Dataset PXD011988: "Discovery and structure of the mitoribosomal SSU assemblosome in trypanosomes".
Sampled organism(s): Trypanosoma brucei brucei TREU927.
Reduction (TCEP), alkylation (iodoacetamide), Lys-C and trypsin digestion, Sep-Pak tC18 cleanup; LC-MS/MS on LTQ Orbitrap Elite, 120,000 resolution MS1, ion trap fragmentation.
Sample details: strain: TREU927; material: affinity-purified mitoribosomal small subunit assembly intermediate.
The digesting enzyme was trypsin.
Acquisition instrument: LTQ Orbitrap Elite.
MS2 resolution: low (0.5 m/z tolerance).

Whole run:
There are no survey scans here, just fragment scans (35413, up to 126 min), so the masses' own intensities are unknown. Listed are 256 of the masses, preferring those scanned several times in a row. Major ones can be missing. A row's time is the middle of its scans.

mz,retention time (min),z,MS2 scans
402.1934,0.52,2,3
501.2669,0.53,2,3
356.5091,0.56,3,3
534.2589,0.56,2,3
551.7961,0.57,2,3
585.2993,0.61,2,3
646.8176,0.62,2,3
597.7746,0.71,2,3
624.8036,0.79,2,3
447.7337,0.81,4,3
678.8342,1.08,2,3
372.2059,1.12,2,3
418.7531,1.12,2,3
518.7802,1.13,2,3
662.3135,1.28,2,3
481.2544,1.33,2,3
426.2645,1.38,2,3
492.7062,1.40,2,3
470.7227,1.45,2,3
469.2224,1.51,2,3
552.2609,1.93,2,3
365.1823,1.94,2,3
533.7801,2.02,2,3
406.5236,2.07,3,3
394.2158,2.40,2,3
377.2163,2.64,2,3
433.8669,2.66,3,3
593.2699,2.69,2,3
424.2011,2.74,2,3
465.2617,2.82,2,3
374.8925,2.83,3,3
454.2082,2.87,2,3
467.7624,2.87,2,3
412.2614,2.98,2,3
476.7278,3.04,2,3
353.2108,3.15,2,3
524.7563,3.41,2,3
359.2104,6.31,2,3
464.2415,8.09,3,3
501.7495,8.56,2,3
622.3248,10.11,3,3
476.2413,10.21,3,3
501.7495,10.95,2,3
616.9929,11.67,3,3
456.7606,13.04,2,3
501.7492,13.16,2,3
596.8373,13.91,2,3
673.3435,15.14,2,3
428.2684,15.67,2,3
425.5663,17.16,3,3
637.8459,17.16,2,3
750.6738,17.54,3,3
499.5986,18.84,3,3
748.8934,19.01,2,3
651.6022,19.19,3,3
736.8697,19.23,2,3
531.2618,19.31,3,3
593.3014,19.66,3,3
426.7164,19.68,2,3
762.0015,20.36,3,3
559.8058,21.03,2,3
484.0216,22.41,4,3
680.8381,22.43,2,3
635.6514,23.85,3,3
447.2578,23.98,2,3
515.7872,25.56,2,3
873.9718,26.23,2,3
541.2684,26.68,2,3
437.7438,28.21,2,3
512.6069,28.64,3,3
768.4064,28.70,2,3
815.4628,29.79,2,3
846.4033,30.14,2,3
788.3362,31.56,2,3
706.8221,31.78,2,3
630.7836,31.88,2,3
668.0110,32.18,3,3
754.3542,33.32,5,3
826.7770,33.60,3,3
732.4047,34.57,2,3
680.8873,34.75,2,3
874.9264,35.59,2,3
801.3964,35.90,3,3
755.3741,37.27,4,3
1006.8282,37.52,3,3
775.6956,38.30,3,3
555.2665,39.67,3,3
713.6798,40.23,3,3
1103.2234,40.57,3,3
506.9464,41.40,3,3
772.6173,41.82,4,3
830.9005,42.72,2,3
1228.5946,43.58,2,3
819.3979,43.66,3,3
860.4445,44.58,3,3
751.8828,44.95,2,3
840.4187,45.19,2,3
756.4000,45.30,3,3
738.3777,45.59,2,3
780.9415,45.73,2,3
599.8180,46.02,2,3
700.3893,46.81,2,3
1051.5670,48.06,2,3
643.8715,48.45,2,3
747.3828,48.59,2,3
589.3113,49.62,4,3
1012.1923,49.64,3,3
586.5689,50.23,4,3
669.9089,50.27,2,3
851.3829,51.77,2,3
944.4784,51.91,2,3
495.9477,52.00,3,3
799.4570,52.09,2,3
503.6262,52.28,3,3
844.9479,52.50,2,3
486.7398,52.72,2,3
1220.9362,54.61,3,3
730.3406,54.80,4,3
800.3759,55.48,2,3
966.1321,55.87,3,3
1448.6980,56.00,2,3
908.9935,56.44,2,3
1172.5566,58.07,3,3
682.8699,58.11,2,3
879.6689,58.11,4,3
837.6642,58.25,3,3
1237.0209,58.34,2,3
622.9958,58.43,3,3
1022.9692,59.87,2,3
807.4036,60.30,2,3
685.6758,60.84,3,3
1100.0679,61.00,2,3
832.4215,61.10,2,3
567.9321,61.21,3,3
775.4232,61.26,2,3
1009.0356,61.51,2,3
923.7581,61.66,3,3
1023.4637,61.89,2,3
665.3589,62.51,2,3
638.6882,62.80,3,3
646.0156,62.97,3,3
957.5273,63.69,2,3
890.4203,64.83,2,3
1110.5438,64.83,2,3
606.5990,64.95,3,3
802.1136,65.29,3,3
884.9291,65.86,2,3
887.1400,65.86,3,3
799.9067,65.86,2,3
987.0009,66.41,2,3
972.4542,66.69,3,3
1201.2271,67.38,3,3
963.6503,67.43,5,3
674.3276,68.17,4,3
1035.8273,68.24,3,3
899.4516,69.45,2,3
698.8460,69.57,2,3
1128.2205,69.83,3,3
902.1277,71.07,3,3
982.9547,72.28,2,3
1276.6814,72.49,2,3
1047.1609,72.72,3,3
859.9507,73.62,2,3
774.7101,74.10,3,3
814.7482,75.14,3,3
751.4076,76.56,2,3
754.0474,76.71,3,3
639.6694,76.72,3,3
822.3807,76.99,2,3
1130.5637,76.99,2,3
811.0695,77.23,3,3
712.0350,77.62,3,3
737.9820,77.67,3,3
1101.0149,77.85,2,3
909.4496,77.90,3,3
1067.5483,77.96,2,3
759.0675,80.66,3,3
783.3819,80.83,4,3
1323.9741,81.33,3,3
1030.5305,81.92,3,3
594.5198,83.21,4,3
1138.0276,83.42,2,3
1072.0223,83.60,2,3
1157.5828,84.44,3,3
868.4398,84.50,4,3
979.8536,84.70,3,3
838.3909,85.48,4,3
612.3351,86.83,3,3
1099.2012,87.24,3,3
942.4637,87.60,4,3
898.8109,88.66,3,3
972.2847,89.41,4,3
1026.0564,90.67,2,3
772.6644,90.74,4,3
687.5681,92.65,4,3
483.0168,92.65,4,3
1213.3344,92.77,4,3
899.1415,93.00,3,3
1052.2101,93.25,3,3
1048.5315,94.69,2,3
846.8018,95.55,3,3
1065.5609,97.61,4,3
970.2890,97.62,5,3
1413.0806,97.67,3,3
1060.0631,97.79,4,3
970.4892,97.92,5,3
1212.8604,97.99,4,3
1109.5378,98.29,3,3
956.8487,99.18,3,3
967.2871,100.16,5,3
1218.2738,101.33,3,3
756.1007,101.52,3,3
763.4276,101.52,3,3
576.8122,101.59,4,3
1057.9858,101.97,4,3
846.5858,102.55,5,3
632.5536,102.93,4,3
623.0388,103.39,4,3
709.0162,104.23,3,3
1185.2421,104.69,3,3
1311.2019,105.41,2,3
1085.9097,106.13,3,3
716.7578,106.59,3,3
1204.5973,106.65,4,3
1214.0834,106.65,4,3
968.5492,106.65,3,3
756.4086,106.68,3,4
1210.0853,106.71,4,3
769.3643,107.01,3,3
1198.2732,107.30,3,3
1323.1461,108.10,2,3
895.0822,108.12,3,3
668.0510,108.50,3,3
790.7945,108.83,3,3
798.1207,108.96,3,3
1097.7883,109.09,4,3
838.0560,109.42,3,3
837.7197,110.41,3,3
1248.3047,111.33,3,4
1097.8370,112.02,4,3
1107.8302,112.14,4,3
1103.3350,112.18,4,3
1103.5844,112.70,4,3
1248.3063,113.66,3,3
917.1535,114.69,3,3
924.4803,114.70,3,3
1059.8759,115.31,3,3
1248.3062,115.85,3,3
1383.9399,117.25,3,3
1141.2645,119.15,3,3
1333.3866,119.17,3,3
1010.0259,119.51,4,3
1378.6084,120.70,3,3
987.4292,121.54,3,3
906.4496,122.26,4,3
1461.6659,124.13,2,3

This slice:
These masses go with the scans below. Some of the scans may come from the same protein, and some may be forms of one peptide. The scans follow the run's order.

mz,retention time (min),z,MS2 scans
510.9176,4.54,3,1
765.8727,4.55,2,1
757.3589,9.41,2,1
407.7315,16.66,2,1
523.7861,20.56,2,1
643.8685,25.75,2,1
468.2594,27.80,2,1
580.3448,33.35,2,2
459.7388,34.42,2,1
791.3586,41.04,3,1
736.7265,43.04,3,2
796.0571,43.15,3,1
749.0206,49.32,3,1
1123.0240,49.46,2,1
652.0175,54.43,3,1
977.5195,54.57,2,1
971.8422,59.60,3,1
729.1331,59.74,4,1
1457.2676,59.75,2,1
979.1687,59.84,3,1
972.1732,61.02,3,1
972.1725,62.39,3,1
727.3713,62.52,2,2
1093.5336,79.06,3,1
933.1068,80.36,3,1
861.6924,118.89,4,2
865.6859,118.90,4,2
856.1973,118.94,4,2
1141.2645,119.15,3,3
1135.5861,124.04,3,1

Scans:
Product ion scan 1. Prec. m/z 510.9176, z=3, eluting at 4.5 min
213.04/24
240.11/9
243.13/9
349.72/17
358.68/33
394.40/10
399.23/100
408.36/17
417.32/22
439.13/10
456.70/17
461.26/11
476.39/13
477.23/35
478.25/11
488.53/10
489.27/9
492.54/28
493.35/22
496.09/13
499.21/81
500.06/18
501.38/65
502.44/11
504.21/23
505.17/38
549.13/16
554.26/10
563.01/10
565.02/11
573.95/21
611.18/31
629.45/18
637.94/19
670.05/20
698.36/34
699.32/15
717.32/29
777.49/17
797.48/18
Best match: QQQHPDVSGHIER
Est. probability: 0.99
Other possibilities: none in contention
Source protein: Mitochondrial RNA binding complex 1 subunit (Tb08.28A12.200, Q57WL2)
Fragment matches:
240.11  b2-NH3
349.72  y6^2
358.68  b6-H2O^2
399.23  y7^2
408.36  b7-H2O^2
417.32  y3 or b7^2
456.70  y8^2
489.27  b9^2
504.21  b4-H2O
554.26  y4
573.95  y10^2
611.18  y5
637.94  y11^2
670.05  b12-H2O^2
698.36  y6
699.32  y6 M+1
797.48  y7

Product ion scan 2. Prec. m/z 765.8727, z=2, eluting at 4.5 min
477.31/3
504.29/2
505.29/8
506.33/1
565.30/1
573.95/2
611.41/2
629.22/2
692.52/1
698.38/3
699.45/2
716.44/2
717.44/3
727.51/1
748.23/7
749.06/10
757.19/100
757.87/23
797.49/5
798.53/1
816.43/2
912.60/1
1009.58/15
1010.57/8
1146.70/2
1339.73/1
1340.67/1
The same neutral mass as scan 1, at another charge and at about the same time. Shared peaks include scan 1's y5, y6, y7 and y10^2.
Best match: QQQHPDVSGHIER
Est. probability: 0.99
Other possibilities: none in contention
Source protein: Mitochondrial RNA binding complex 1 subunit (Tb08.28A12.200, Q57WL2)
Fragment matches:
504.29  b4-H2O
505.29  b4-NH3
506.33  b4-NH3 M+1
573.95  y10^2
611.41  y5
698.38  y6
699.45  y6 M+1
717.44  b6-NH3
757.19  precursor-H2O^2
797.49  y7
798.53  y7 M+1
816.43  b7-NH3
1009.58  y9
1010.57  y9 M+1

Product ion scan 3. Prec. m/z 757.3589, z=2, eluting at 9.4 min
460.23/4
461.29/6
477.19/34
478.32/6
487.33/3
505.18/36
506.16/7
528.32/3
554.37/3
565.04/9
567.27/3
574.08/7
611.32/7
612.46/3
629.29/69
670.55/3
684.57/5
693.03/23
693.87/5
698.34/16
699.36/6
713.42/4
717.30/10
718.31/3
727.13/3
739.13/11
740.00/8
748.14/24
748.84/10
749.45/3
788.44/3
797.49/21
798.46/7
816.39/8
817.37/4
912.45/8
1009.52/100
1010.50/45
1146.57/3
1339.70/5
Compared with scan 2, the neutral mass is about 17.03 Da lighter. Recurring here: that scan's y5, y6, y7 and y9.
Best match: (-17.03)-QQQHPDVSGHIER
Est. probability: 0.99
Other possibilities: none in contention
Source protein: Mitochondrial RNA binding complex 1 subunit (Tb08.28A12.200, Q57WL2)
Fragment matches:
477.19  a4
487.33  b4-H2O
505.18  b4
506.16  b4 M+1
554.37  y4
565.04  y10-H2O^2
611.32  y5
612.46  y5 M+1
693.03  y12-H2O^2
698.34  y6
717.30  b6
718.31  b6 M+1
748.14  precursor-H2O^2
788.44  a7
797.49  y7
816.39  b7
817.37  b7 M+1
912.45  y8
1009.52  y9
1010.50  y9 M+1
1146.57  y10
1339.70  b12

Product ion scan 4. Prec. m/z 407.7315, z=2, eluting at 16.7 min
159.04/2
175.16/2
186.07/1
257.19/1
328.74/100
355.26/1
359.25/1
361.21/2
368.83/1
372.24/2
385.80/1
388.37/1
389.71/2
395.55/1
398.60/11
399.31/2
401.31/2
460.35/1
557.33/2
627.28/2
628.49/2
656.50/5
Best match: ASPVVWR
Est. probability: 0.90
Other possibilities: none in contention
Source protein: Mitochondrial RNA binding complex 1 subunit (Tb08.28A12.200, Q57WL2)
Fragment matches:
328.74  y5^2
355.26  b4
398.60  precursor-H2O^2
460.35  y3
656.50  y5

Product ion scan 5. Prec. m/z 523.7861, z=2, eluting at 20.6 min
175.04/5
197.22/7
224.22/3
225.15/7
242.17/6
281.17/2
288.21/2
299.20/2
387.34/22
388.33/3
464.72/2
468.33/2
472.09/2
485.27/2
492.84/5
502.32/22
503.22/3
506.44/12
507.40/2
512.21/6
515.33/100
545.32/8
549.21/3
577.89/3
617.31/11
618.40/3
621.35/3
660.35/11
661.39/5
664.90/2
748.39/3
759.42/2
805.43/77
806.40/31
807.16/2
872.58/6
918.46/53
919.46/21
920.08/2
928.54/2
Best match: KLGMDDVLR
Est. probability: 0.99
Other possibilities: none in contention
Source protein: Mitochondrial RNA binding complex 1 subunit (Tb08.28A12.200, Q57WL2)
Fragment matches:
175.04  y1
224.22  b2-H2O
225.15  b2-NH3
242.17  b2
288.21  y2
299.20  b3
387.34  y3
388.33  y3 M+1
485.27  y4-NH3
502.32  y4
503.22  y4 M+1
545.32  b5
617.31  y5
618.40  y5 M+1
660.35  b6
661.39  b6 M+1
748.39  y6
759.42  b7
805.43  y7
806.40  y7 M+1
872.58  b8
918.46  y8
919.46  y8 M+1

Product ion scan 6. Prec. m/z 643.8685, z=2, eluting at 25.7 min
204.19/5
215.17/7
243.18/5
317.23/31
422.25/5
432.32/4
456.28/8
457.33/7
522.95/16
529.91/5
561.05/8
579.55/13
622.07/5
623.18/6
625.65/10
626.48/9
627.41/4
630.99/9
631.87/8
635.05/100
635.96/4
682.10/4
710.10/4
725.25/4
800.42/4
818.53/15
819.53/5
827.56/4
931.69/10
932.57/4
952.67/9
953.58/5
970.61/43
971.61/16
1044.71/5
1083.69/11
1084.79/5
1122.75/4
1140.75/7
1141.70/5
Best match: ELLLTREDLGK
Est. probability: 0.99
Other possibilities: none in contention
Source protein: Mitochondrial RNA binding complex 1 subunit (Tb08.28A12.200, Q57WL2)
Fragment matches:
204.19  y2
215.17  a2
243.18  b2
317.23  y3
432.32  y4
522.95  y9^2
579.55  y10^2
635.05  precursor-H2O^2
800.42  y7-H2O
818.53  y7
819.53  y7 M+1
827.56  a7
931.69  y8
932.57  y8 M+1
952.67  b8-H2O
970.61  b8
971.61  b8 M+1
1044.71  y9
1083.69  b9
1084.79  b9 M+1
1122.75  b10-H2O

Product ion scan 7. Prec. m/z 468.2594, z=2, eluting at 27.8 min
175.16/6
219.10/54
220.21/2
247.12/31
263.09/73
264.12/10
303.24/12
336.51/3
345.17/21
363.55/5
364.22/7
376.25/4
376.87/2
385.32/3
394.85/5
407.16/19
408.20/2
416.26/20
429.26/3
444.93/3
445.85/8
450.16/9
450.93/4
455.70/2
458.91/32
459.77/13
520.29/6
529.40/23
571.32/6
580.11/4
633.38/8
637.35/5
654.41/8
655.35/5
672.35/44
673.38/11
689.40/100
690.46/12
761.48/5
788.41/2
Best match: FVC(+57.02)LLQR
Est. probability: 0.99
Other possibilities: none in contention
Source protein: Mitochondrial RNA binding complex 1 subunit (Tb08.28A12.200, Q57WL2)
Fragment matches:
175.16  y1
219.10  a2
247.12  b2
303.24  y2
345.17  y5^2
394.85  y6^2
407.16  b3
408.20  b3 M+1
416.26  y3
458.91  precursor-H2O^2
520.29  b4
529.40  y4
633.38  b5
672.35  y5-NH3
673.38  y5-NH3 M+1
689.40  y5
690.46  y5 M+1
761.48  b6

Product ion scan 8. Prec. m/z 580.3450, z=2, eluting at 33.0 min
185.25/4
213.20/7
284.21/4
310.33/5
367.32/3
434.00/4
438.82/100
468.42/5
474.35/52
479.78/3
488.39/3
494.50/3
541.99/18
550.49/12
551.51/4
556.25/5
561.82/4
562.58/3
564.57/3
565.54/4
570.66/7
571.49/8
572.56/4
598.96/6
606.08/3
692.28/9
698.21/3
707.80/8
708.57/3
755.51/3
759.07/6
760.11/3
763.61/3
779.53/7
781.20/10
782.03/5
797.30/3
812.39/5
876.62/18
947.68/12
Best match: LVAPPDVPVPR
Est. probability: 0.90
Other possibilities: none in contention
Source protein: Mitochondrial RNA binding complex 1 subunit (Tb08.28A12.200, Q57WL2)
Fragment matches:
185.25  a2
213.20  b2
438.82  y8^2
468.42  y4
474.35  y9^2
550.49  y5-NH3
551.51  y5-NH3 M+1
571.49  precursor-H2O^2
692.28  b7
779.53  y7
876.62  y8
947.68  y9

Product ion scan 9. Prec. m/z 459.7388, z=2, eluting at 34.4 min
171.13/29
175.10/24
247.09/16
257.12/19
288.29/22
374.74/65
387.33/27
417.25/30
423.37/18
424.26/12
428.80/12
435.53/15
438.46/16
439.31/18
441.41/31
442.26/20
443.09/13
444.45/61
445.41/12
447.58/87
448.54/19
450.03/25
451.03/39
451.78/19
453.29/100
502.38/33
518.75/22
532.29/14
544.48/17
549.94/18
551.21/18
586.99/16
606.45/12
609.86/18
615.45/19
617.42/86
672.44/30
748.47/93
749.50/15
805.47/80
Compared with scan 5, the neutral mass is about 128.09 Da lighter. Shared peaks include scan 5's y1, y2, y3, y4, y5, y6 and y7. Moved by the same mass: that scan's b3 to 171.13 (b2 here), b5 to 417.25 (b4 here), b6 to 532.29 (b5 here).
Best match: LGMDDVLR
Est. probability: 0.99
Other possibilities: none in contention
Source protein: Mitochondrial RNA binding complex 1 subunit (Tb08.28A12.200, Q57WL2)
Fragment matches:
171.13  b2
175.10  y1
288.29  y2
374.74  y6^2
387.33  y3
417.25  b4
451.03  precursor-H2O^2
502.38  y4
532.29  b5
617.42  y5
748.47  y6
749.50  y6 M+1
805.47  y7

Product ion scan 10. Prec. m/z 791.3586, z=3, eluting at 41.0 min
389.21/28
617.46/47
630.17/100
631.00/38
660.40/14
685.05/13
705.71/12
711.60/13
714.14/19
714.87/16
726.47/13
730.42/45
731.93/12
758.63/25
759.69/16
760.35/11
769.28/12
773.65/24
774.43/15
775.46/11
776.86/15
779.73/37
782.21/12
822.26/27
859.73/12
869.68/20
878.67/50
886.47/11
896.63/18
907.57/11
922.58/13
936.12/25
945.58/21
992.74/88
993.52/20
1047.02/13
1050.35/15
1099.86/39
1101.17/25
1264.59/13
Best match: RVNDAEGDDEYYSQLDIDVR
Est. probability: 0.99
Other possibilities: none in contention
Source protein: Mitochondrial RNA binding complex 1 subunit (Tb08.28A12.200, Q57WL2)
Fragment matches:
389.21  y3
617.46  y5
730.42  y6
758.63  y12^2
822.26  b14^2
878.67  b15^2
936.12  b16^2
945.58  y8
992.74  b17^2
1099.86  b19^2
1264.59  b11

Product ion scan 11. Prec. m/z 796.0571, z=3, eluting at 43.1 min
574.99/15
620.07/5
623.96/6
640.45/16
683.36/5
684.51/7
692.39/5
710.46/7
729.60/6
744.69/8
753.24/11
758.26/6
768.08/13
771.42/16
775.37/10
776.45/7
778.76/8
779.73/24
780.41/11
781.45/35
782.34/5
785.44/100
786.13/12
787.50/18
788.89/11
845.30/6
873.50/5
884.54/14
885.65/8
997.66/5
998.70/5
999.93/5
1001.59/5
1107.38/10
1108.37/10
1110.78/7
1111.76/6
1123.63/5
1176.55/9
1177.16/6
Best match: none found

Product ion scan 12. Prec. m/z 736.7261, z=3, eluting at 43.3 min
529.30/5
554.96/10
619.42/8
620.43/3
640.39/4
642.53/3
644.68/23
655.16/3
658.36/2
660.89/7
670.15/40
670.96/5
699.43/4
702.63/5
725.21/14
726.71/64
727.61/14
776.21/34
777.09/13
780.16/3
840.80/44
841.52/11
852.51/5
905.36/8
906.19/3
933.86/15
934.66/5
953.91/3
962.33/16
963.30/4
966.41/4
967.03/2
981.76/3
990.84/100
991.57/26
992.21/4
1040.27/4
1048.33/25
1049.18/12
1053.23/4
Best match: LDGGGEEVITEGNSIVLRPPR
Est. probability: 0.99
Other possibilities: none in contention
Source protein: Mitochondrial RNA binding complex 1 subunit (Tb08.28A12.200, Q57WL2)
Fragment matches:
529.30  b6
554.96  y10^2
619.42  y11^2
658.36  b7
670.15  y12^2
726.71  y13^2
776.21  y14^2
840.80  y15^2
933.86  y17^2
962.33  y18^2
990.84  y19^2
1048.33  y20^2

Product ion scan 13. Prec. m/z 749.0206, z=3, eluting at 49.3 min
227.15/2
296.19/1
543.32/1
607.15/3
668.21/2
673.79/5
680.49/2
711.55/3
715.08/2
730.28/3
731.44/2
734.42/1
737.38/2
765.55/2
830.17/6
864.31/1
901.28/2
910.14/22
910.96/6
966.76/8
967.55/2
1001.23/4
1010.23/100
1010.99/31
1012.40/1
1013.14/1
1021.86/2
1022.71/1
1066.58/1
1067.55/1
Best match: LISLC(+57.02)EAVYSSSASFSHSDGK
Est. probability: 0.99
Other possibilities: none in contention
Source protein: Mitochondrial RNA binding complex 1 subunit (Tb08.28A12.200, Q57WL2)
Fragment matches:
607.15  y17^3
673.79  y19^3
711.55  y20^3
730.28  y14^2
765.55  y15^2
830.17  y16^2
910.14  y17^2
966.76  y18^2
1010.23  y19^2
1021.86  b19^2

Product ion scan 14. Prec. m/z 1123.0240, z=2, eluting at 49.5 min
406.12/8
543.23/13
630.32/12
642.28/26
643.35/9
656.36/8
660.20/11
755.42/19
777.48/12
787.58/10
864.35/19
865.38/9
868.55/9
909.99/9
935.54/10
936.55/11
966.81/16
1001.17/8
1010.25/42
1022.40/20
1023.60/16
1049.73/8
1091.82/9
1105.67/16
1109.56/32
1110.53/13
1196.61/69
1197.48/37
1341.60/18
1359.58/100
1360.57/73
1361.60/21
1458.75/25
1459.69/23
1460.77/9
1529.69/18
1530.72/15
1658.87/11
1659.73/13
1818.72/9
Same neutral mass as scan 13, at another charge and at about the same time. Recurring here: scan 13's y17^2, y18^2 and y19^2.
Best match: LISLC(+57.02)EAVYSSSASFSHSDGK
Est. probability: 0.99
Other possibilities: none in contention
Source protein: Mitochondrial RNA binding complex 1 subunit (Tb08.28A12.200, Q57WL2)
Fragment matches:
406.12  y4
543.23  y5
630.32  y6
777.48  y7
787.58  b7
864.35  y8
865.38  y8 M+1
868.55  b8-H2O
909.99  y17^2
935.54  y9
966.81  y18^2
1001.17  y19-H2O^2
1010.25  y19^2
1022.40  y10
1049.73  b9
1109.56  y11
1110.53  y11 M+1
1196.61  y12
1197.48  y12 M+1
1341.60  y13-H2O
1359.58  y13
1360.57  y13 M+1
1458.75  y14
1459.69  y14 M+1
1529.69  y15
1530.72  y15 M+1
1658.87  y16
1659.73  y16 M+1
1818.72  y17

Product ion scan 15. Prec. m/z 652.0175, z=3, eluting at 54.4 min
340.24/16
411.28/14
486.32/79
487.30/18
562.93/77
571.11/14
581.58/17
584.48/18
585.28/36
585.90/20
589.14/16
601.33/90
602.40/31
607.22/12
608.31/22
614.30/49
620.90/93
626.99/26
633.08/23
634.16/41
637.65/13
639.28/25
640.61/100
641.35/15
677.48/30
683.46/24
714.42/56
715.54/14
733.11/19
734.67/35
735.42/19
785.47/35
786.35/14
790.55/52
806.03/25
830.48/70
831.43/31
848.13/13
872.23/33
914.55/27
Best match: IQMKDDVPLEALDPLTR
Est. probability: 0.90
Other possibilities: none in contention
Source protein: Mitochondrial RNA binding complex 1 subunit (Tb08.28A12.200, Q57WL2)
Fragment matches:
486.32  y4
487.30  y4 M+1
562.93  y10^2
585.28  b10^2
601.33  y5
602.40  y5 M+1
614.30  y16^3
620.90  b11^2
677.48  b12^2
714.42  y6
715.54  y6 M+1
785.47  y7
786.35  y7 M+1
830.48  b7
831.43  b7 M+1
848.13  y15-H2O^2
914.55  y8

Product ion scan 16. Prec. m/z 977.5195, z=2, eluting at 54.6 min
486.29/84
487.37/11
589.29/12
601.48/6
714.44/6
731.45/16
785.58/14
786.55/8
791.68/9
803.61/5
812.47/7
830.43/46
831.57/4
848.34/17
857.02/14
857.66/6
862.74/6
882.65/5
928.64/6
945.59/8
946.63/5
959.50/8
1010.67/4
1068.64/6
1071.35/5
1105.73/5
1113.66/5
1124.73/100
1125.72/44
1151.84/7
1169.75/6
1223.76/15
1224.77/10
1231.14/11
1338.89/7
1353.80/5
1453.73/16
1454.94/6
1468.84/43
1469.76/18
The same neutral mass as scan 15, in a different charge state and at about the same time. Shared peaks include scan 15's b7, y4, y5 and y7.
Best match: IQMKDDVPLEALDPLTR
Est. probability: 0.99
Other possibilities: none in contention
Source protein: Mitochondrial RNA binding complex 1 subunit (Tb08.28A12.200, Q57WL2)
Fragment matches:
486.29  y4
487.37  y4 M+1
601.48  y5
731.45  b6
785.58  y7
786.55  y7 M+1
791.68  y14^2
812.47  b7-H2O
830.43  b7
831.57  b7 M+1
857.02  y15^2
1010.67  y9-NH3
1124.73  y10
1125.72  y10 M+1
1151.84  b10-H2O
1169.75  b10
1223.76  y11
1224.77  y11 M+1
1338.89  y12
1353.80  b12
1453.73  y13
1468.84  b13
1469.76  b13 M+1

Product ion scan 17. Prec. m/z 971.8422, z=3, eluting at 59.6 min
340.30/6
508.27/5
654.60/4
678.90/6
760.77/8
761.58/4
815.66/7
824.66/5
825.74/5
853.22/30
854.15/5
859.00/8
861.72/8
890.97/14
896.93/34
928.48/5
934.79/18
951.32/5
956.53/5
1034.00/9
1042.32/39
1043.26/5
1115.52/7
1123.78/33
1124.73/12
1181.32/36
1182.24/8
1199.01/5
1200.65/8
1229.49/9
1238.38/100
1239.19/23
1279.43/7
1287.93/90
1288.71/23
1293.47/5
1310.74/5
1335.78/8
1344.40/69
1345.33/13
Best match: ILIVNDYNTYGQYRPTPGVLQVDFK
Est. probability: 0.99
Other possibilities: none in contention
Source protein: Mitochondrial RNA binding complex 1 subunit (Tb08.28A12.200, Q57WL2)
Fragment matches:
340.30  b3
508.27  y4
678.90  y12^2
760.77  y13^2
815.66  y14-H2O^2
824.66  y14^2
853.22  y15^2
859.00  y22^3
896.93  b15-H2O^2 or y23^3
934.79  y16^2
956.53  b16^2
1034.00  b18^2
1042.32  y18^2
1123.78  y19^2
1181.32  y20^2
1200.65  y11
1229.49  y21-H2O^2 or y21-NH3^2
1238.38  y21^2
1287.93  y22^2
1310.74  b23^2
1344.40  y23^2

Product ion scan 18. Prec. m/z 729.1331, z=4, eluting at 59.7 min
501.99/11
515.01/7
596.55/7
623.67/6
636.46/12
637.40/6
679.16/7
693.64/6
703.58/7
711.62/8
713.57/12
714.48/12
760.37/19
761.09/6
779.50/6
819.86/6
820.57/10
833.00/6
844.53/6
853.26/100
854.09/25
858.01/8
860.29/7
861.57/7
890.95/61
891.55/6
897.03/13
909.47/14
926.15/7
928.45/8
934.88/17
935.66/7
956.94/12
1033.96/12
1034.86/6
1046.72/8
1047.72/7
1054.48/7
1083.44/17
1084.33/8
Same neutral mass as scan 17, at another charge and at about the same time. The peaks in common include scan 17's b16^2, b18^2, y12^2, y13^2, y15^2 and y16^2.
Best match: ILIVNDYNTYGQYRPTPGVLQVDFK
Est. probability: 0.90
Other possibilities: none in contention
Source protein: Mitochondrial RNA binding complex 1 subunit (Tb08.28A12.200, Q57WL2)
Fragment matches:
501.99  y9^2
636.46  y5
637.40  y5 M+1
679.16  y12^2
760.37  y13^2
779.50  b13^2
853.26  y15^2
897.03  b15-H2O^2
934.88  y16^2
956.94  b16^2
1033.96  b18^2
1046.72  b9
1047.72  b9 M+1
1083.44  b19^2

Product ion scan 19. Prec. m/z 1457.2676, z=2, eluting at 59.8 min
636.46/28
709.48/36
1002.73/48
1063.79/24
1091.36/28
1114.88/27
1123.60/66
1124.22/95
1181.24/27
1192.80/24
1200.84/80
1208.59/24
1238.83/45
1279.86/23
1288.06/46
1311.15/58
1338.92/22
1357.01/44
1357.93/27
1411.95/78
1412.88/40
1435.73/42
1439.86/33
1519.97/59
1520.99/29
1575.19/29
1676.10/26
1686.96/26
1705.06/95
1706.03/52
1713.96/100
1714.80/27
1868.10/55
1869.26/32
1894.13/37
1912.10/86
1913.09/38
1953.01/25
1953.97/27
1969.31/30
Same neutral mass as scan 17, in a different charge state and at about the same time. The peaks in common include that scan's y11, y19^2, y20^2 and y22^2.
Best match: ILIVNDYNTYGQYRPTPGVLQVDFK
Est. probability: 0.90
Other possibilities: none in contention
Source protein: Mitochondrial RNA binding complex 1 subunit (Tb08.28A12.200, Q57WL2)
Fragment matches:
636.46  y5
1002.73  y9
1114.88  y19-H2O^2
1123.60  y19^2
1181.24  y20^2
1192.80  b10-NH3
1200.84  y11
1288.06  y22^2
1338.92  y12-H2O
1357.01  y12
1357.93  y12 M+1
1519.97  y13
1520.99  y13 M+1
1686.96  y15-H2O
1705.06  y15
1706.03  y15 M+1
1713.96  b14
1714.80  b14 M+1
1868.10  y16
1869.26  y16 M+1
1894.13  b16-H2O
1912.10  b16
1913.09  b16 M+1
1969.31  y17

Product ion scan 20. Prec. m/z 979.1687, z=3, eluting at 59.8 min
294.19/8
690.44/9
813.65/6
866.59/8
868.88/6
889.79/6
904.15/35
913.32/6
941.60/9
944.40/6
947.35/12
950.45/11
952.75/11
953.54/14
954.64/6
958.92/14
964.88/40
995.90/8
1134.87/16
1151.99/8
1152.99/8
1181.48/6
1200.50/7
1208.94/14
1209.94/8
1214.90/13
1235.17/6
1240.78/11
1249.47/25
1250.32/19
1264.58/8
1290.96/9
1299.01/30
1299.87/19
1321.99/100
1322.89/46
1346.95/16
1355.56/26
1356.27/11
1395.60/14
Best match: no peptide assigned

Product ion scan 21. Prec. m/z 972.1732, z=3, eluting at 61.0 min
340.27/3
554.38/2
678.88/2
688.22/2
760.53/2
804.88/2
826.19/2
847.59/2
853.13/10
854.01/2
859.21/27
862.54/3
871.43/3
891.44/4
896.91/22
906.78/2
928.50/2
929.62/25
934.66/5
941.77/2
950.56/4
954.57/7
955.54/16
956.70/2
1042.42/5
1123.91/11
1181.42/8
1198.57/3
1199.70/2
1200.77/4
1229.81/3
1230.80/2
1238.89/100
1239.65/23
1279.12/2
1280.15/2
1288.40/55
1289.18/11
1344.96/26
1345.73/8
Best match: ILIVNDYN(+0.98)TYGQYRPTPGVLQVDFK
Est. probability: 0.50
Other possibilities: ILIVN(+0.98)DYNTYGQYRPTPGVLQVDFK (0.35); ILIVNDYNTYGQ(+0.98)YRPTPGVLQVDFK (0.10)
Source protein: Mitochondrial RNA binding complex 1 subunit (Tb08.28A12.200, Q57WL2)
Fragment matches, assuming the first:
340.27  b3
678.88  y12^2
760.53  y13^2
826.19  y21^3
853.13  y15^2
859.21  y22^3
896.91  y23^3
906.78  b15^2
928.50  b8-H2O
929.62  b8-NH3
1042.42  y18^2
1123.91  y19^2
1200.77  y11
1238.89  y21^2
1288.40  y22^2
1344.96  y23^2

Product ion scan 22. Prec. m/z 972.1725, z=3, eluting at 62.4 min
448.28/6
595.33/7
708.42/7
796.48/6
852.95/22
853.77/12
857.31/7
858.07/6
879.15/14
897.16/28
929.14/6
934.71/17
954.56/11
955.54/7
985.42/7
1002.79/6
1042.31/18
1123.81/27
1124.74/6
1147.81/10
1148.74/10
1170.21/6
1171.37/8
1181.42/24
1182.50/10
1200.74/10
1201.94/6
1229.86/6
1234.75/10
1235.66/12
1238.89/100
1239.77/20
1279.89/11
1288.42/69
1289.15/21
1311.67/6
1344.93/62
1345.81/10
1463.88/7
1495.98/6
Best match: ILIVNDYN(+0.98)TYGQYRPTPGVLQVDFK
Est. probability: 0.45
Other possibilities: ILIVN(+0.98)DYNTYGQYRPTPGVLQVDFK (0.25); ILIVNDYNTYGQ(+0.98)YRPTPGVLQVDFK (0.10); another sequence or form (0.20)
Source protein: Mitochondrial RNA binding complex 1 subunit (Tb08.28A12.200, Q57WL2), if the peptide is right
Fragment matches, assuming the first:
852.95  y15^2
934.71  y16^2 or y24^3
1002.79  y9
1042.31  y18^2
1123.81  y19^2
1181.42  y20^2
1200.74  y11
1201.94  y11 M+1
1238.89  y21^2
1288.42  y22^2
1344.93  y23^2

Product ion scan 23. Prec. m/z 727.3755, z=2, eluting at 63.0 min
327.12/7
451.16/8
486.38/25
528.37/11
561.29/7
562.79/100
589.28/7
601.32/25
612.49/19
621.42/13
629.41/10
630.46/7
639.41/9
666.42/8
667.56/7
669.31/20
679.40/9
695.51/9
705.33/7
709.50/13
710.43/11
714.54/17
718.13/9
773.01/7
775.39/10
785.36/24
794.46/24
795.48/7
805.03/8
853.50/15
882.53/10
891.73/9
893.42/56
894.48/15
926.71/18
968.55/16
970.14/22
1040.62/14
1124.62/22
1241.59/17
Relative to scan 16, the neutral mass is about 500.29 Da lighter. Shared peaks include scan 16's y4, y5, y7 and y10. Shifted by that mass: scan 16's b10 to 669.31 (b6 here), b12 to 853.50 (b8 here), b13 to 968.55 (b9 here).
Best match: DDVPLEALDPLTR
Est. probability: 0.90
Other possibilities: none in contention
Source protein: Mitochondrial RNA binding complex 1 subunit (Tb08.28A12.200, Q57WL2)
Fragment matches:
486.38  y4
562.79  y10^2
601.32  y5
612.49  y11^2
669.31  b6
714.54  y6
785.36  y7
853.50  b8
968.55  b9
1124.62  y10

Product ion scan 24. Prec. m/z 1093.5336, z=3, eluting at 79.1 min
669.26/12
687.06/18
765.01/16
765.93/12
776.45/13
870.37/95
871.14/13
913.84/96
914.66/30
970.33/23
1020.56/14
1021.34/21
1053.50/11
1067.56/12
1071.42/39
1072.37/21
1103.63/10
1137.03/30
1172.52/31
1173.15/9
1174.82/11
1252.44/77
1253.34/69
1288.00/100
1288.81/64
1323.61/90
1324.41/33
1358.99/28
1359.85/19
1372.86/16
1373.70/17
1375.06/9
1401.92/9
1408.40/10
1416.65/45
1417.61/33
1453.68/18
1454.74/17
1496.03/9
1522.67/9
Best match: SSDSADAAAC(+57.02)AMTTLSPIRPGDMC(+57.02)AVAVVLLK
Est. probability: 0.90
Other possibilities: none in contention
Source protein: Mitochondrial RNA binding complex 1 subunit (Tb08.28A12.200, Q57WL2)
Fragment matches:
687.06  y13^2 or b8-H2O
765.01  y14^2
776.45  b9
870.37  y16^2
913.84  y17^2
970.33  y18^2
1020.56  y19^2
1071.42  y20^2
1103.63  y10
1137.03  y21^2
1172.52  y22^2
1252.44  y23^2
1288.00  y24^2
1323.61  y25^2
1358.99  y26^2
1372.86  y13
1416.65  y27^2
1453.68  b15 or b29^2
1522.67  b16-H2O

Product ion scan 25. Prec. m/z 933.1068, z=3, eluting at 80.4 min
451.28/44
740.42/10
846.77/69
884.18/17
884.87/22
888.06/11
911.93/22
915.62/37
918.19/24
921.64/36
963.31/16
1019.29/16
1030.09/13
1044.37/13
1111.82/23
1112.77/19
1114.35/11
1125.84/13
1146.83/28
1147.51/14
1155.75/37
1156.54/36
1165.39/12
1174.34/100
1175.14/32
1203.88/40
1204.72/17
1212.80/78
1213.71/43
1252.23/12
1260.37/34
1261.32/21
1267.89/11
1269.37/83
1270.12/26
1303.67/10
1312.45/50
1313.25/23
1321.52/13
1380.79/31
Best match: unassigned

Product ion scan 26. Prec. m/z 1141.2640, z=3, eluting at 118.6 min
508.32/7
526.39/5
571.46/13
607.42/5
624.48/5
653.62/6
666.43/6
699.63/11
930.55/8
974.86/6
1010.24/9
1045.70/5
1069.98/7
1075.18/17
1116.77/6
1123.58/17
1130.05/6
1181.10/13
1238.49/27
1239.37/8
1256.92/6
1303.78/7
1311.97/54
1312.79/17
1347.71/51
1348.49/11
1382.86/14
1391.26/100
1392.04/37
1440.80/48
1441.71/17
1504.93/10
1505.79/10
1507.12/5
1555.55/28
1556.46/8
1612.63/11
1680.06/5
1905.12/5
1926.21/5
Best match: QALTEVSAFDVLEAADLFAQAFSNALKPAVER
Est. probability: 0.90
Other possibilities: none in contention
Source protein: Mitochondrial RNA binding complex 1 subunit (Tb08.28A12.200, Q57WL2)
Fragment matches:
526.39  b5-NH3
571.46  y5
624.48  b6-H2O
699.63  y6
974.86  y18^2
1010.24  y19^2
1181.10  y22^2
1238.49  y23^2
1311.97  y24^2
1504.93  y28^2
1555.55  y29^2

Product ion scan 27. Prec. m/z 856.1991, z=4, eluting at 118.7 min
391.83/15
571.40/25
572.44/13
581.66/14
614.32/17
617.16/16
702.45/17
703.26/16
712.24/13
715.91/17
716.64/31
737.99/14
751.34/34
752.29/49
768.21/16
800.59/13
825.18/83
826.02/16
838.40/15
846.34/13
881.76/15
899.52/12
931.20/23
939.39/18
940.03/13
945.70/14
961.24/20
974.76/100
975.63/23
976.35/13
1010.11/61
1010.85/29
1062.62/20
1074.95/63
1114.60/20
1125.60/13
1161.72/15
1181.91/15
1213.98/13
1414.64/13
Same neutral mass as scan 26, at another charge and at about the same time. Shared peaks include that scan's y5, y18^2 and y19^2.
Best match: QALTEVSAFDVLEAADLFAQAFSNALKPAVER
Est. probability: 0.90
Other possibilities: none in contention
Source protein: Mitochondrial RNA binding complex 1 subunit (Tb08.28A12.200, Q57WL2)
Fragment matches:
571.40  y5
614.32  a6
715.91  y13^2
737.99  b14^2
751.34  y14^2
800.59  b8
825.18  y15^2
881.76  y16^2
939.39  y17^2
961.24  b18^2
974.76  y18^2
1010.11  y19^2
1062.62  b10
1074.95  y20^2 or y30^3
1161.72  b11

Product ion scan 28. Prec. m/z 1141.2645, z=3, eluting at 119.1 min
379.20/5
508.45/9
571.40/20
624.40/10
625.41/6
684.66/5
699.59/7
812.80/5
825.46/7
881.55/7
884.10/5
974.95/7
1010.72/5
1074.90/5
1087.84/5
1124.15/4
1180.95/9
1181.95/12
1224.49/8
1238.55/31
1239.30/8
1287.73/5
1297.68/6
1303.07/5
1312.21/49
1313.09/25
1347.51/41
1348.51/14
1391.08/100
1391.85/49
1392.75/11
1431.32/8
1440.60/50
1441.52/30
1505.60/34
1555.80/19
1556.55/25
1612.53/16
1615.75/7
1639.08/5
The same precursor as scan 26. The peaks in common include scan 26's y5, y6, y18^2, y22^2 and y23^2.
Best match: QALTEVSAFDVLEAADLFAQAFSNALKPAVER
Est. probability: 0.90
Other possibilities: none in contention
Source protein: Mitochondrial RNA binding complex 1 subunit (Tb08.28A12.200, Q57WL2)
Fragment matches:
571.40  y5
624.40  b6-H2O
699.59  y6
881.55  y16^2
974.95  y18^2
1180.95  y22^2
1238.55  y23^2
1347.51  y25^2
1391.08  y26^2
1431.32  y27-H2O^2
1440.60  y27^2

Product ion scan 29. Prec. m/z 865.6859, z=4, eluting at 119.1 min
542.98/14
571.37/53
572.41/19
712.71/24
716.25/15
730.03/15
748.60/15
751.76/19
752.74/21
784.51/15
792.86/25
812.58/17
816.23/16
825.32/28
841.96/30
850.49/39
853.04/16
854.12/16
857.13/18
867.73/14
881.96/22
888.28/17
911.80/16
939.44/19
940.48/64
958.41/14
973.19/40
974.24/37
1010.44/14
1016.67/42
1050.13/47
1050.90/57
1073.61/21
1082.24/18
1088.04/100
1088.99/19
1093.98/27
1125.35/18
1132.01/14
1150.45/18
Best match: QALTEVSAFDVLEAADLFAQAFSNALKPAVER with a potassium ion in place of a proton (+37.956 Da) (unlocalised)
Est. probability: 0.40
Other possibilities: another sequence or form (0.60)
Source protein: Mitochondrial RNA binding complex 1 subunit (Tb08.28A12.200, Q57WL2), if the peptide is right
Fragment matches:
571.37  y5
572.41  y5 M+1
812.58  y7
939.44  y17^2
940.48  y26^3
973.19  y27^3
1050.13  y29^3
1088.04  y30^3
1093.98  y20^2
1150.45  y21^2

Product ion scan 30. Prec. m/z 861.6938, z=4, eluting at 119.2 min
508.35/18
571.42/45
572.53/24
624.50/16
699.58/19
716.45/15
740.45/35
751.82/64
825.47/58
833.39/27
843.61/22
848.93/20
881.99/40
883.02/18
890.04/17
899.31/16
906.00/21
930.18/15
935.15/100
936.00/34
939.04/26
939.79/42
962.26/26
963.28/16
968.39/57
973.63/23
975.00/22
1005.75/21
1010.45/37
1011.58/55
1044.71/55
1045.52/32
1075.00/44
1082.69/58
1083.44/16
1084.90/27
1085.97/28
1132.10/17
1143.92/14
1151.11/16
Best match: QALTEVSAFDVLEAADLFAQAFSNALKPAVER, carrying a sodium ion in place of a proton (+21.982 Da) at an undetermined site
Est. probability: 0.40
Other possibilities: another sequence or form (0.60)
Source protein: Mitochondrial RNA binding complex 1 subunit (Tb08.28A12.200, Q57WL2), if the peptide is right
Fragment matches:
571.42  y5
624.50  b6-H2O
699.58  y6
751.82  y14^2
833.39  b16-H2O^2 or y23^3
935.15  y26^3
939.04  y17^2
975.00  y18^2
1010.45  y19^2
1075.00  y20^2
1082.69  y30^3
1084.90  y10

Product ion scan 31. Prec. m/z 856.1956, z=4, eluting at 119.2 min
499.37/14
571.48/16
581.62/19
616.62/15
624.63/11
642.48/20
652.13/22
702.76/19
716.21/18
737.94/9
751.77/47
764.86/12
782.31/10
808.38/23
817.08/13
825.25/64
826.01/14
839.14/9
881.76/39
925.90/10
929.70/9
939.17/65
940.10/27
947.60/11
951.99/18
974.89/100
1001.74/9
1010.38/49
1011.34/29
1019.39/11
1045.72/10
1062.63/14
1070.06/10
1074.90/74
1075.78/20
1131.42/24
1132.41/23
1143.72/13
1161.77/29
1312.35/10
The same precursor as scan 27. Shared peaks include scan 27's y5, y13^2, y14^2, y15^2, y16^2, y17^2, y18^2 and y19^2.
Best match: QALTEVSAFDVLEAADLFAQAFSNALKPAVER
Est. probability: 0.99
Other possibilities: none in contention
Source protein: Mitochondrial RNA binding complex 1 subunit (Tb08.28A12.200, Q57WL2)
Fragment matches:
499.37  y9^2
571.48  y5
616.62  y11^2
642.48  b6
652.13  y12^2
716.21  y13^2
751.77  y14^2
825.25  y15^2
881.76  y16^2
939.17  y17^2
947.60  b9
974.89  y18^2
1010.38  y19^2
1062.63  b10
1074.90  y20^2
1131.42  y21^2
1143.72  b11-H2O
1161.77  b11

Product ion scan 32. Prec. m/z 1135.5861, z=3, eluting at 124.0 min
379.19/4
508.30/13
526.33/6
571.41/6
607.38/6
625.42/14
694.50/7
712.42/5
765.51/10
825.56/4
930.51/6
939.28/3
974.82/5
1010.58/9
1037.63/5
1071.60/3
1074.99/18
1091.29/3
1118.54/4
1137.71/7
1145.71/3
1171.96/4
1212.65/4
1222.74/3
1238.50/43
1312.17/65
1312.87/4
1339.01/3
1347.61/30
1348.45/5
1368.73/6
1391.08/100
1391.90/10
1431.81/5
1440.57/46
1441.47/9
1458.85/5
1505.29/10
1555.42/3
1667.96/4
Relative to scan 31, this peptide measures about 17.02 Da lighter. Shared peaks include scan 31's y5, y17^2 and y18^2. Shifted by that mass: scan 31's b6 to 625.42, b9 to 930.51.
Best match: (-17.03)-QALTEVSAFDVLEAADLFAQAFSNALKPAVER
Est. probability: 0.90
Other possibilities: none in contention
Source protein: Mitochondrial RNA binding complex 1 subunit (Tb08.28A12.200, Q57WL2)
Fragment matches:
379.19  b4-H2O
508.30  b5-H2O
526.33  b5
571.41  y5
607.38  b6-H2O
625.42  b6
694.50  b7-H2O
712.42  b7
765.51  b8-H2O
930.51  b9
939.28  y17^2
974.82  y18^2
1074.99  y30^3 or y20^2
1238.50  y23^2
1312.17  y24^2
1347.61  y25^2
1368.73  b13-H2O
1391.08  y26^2
1440.57  y27^2
1555.42  y29^2

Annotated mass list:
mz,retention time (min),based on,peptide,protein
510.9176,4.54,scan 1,QQQHPDVSGHIER,Tb08.28A12.200
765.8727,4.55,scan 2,QQQHPDVSGHIER,Tb08.28A12.200
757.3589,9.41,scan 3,(-17.03)-QQQHPDVSGHIER,Tb08.28A12.200
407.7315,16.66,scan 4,ASPVVWR,Tb08.28A12.200
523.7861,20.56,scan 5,KLGMDDVLR,Tb08.28A12.200
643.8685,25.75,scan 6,ELLLTREDLGK,Tb08.28A12.200
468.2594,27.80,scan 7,FVC(+57.02)LLQR,Tb08.28A12.200
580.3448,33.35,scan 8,LVAPPDVPVPR,Tb08.28A12.200
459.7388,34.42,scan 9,LGMDDVLR,Tb08.28A12.200
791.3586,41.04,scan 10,RVNDAEGDDEYYSQLDIDVR,Tb08.28A12.200
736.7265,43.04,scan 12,LDGGGEEVITEGNSIVLRPPR,Tb08.28A12.200
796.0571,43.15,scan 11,unknown,-
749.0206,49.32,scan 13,LISLC(+57.02)EAVYSSSASFSHSDGK,Tb08.28A12.200
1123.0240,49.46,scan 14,LISLC(+57.02)EAVYSSSASFSHSDGK,Tb08.28A12.200
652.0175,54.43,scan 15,IQMKDDVPLEALDPLTR,Tb08.28A12.200
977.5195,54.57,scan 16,IQMKDDVPLEALDPLTR,Tb08.28A12.200
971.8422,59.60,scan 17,ILIVNDYNTYGQYRPTPGVLQVDFK,Tb08.28A12.200
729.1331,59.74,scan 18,ILIVNDYNTYGQYRPTPGVLQVDFK,Tb08.28A12.200
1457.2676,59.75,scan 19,ILIVNDYNTYGQYRPTPGVLQVDFK,Tb08.28A12.200
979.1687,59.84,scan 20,unknown,-
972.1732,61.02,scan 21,ILIVNDYN(+0.98)TYGQYRPTPGVLQVDFK (site uncertain),Tb08.28A12.200
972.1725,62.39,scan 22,ILIVNDYN(+0.98)TYGQYRPTPGVLQVDFK (only a guess),"Tb08.28A12.200, if the peptide is right"
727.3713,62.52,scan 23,DDVPLEALDPLTR,Tb08.28A12.200
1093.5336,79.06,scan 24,SSDSADAAAC(+57.02)AMTTLSPIRPGDMC(+57.02)AVAVVLLK,Tb08.28A12.200
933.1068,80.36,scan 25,unknown,-
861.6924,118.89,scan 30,"QALTEVSAFDVLEAADLFAQAFSNALKPAVER and a sodium ion in place of a proton (+21.982 Da), position not fixed by the fragments (only a guess)","Tb08.28A12.200, if the peptide is right"
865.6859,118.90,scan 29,QALTEVSAFDVLEAADLFAQAFSNALKPAVER + a potassium ion in place of a proton (+37.956 Da) (site open) (only a guess),"Tb08.28A12.200, if the peptide is right"
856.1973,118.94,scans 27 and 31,QALTEVSAFDVLEAADLFAQAFSNALKPAVER,Tb08.28A12.200
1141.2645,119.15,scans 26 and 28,QALTEVSAFDVLEAADLFAQAFSNALKPAVER,Tb08.28A12.200
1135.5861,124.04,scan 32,(-17.03)-QALTEVSAFDVLEAADLFAQAFSNALKPAVER,Tb08.28A12.200

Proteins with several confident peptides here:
- Scans 1, 2, 3, 4, 5, 6, 7, 8, 9, 10, 12, 13, 14, 15, 16, 17, 18, 19, 21, 23, 24, 26, 27, 28, 31 and 32: 15 peptides of Mitochondrial RNA binding complex 1 subunit (Tb08.28A12.200, Q57WL2). These scans cover residues 630-640, 645-714, 746-758, 765-784, 790-846, 856-894, 902-908 and 916-924 of its 934 residues. Scans 22, 29 and 30 may belong here too.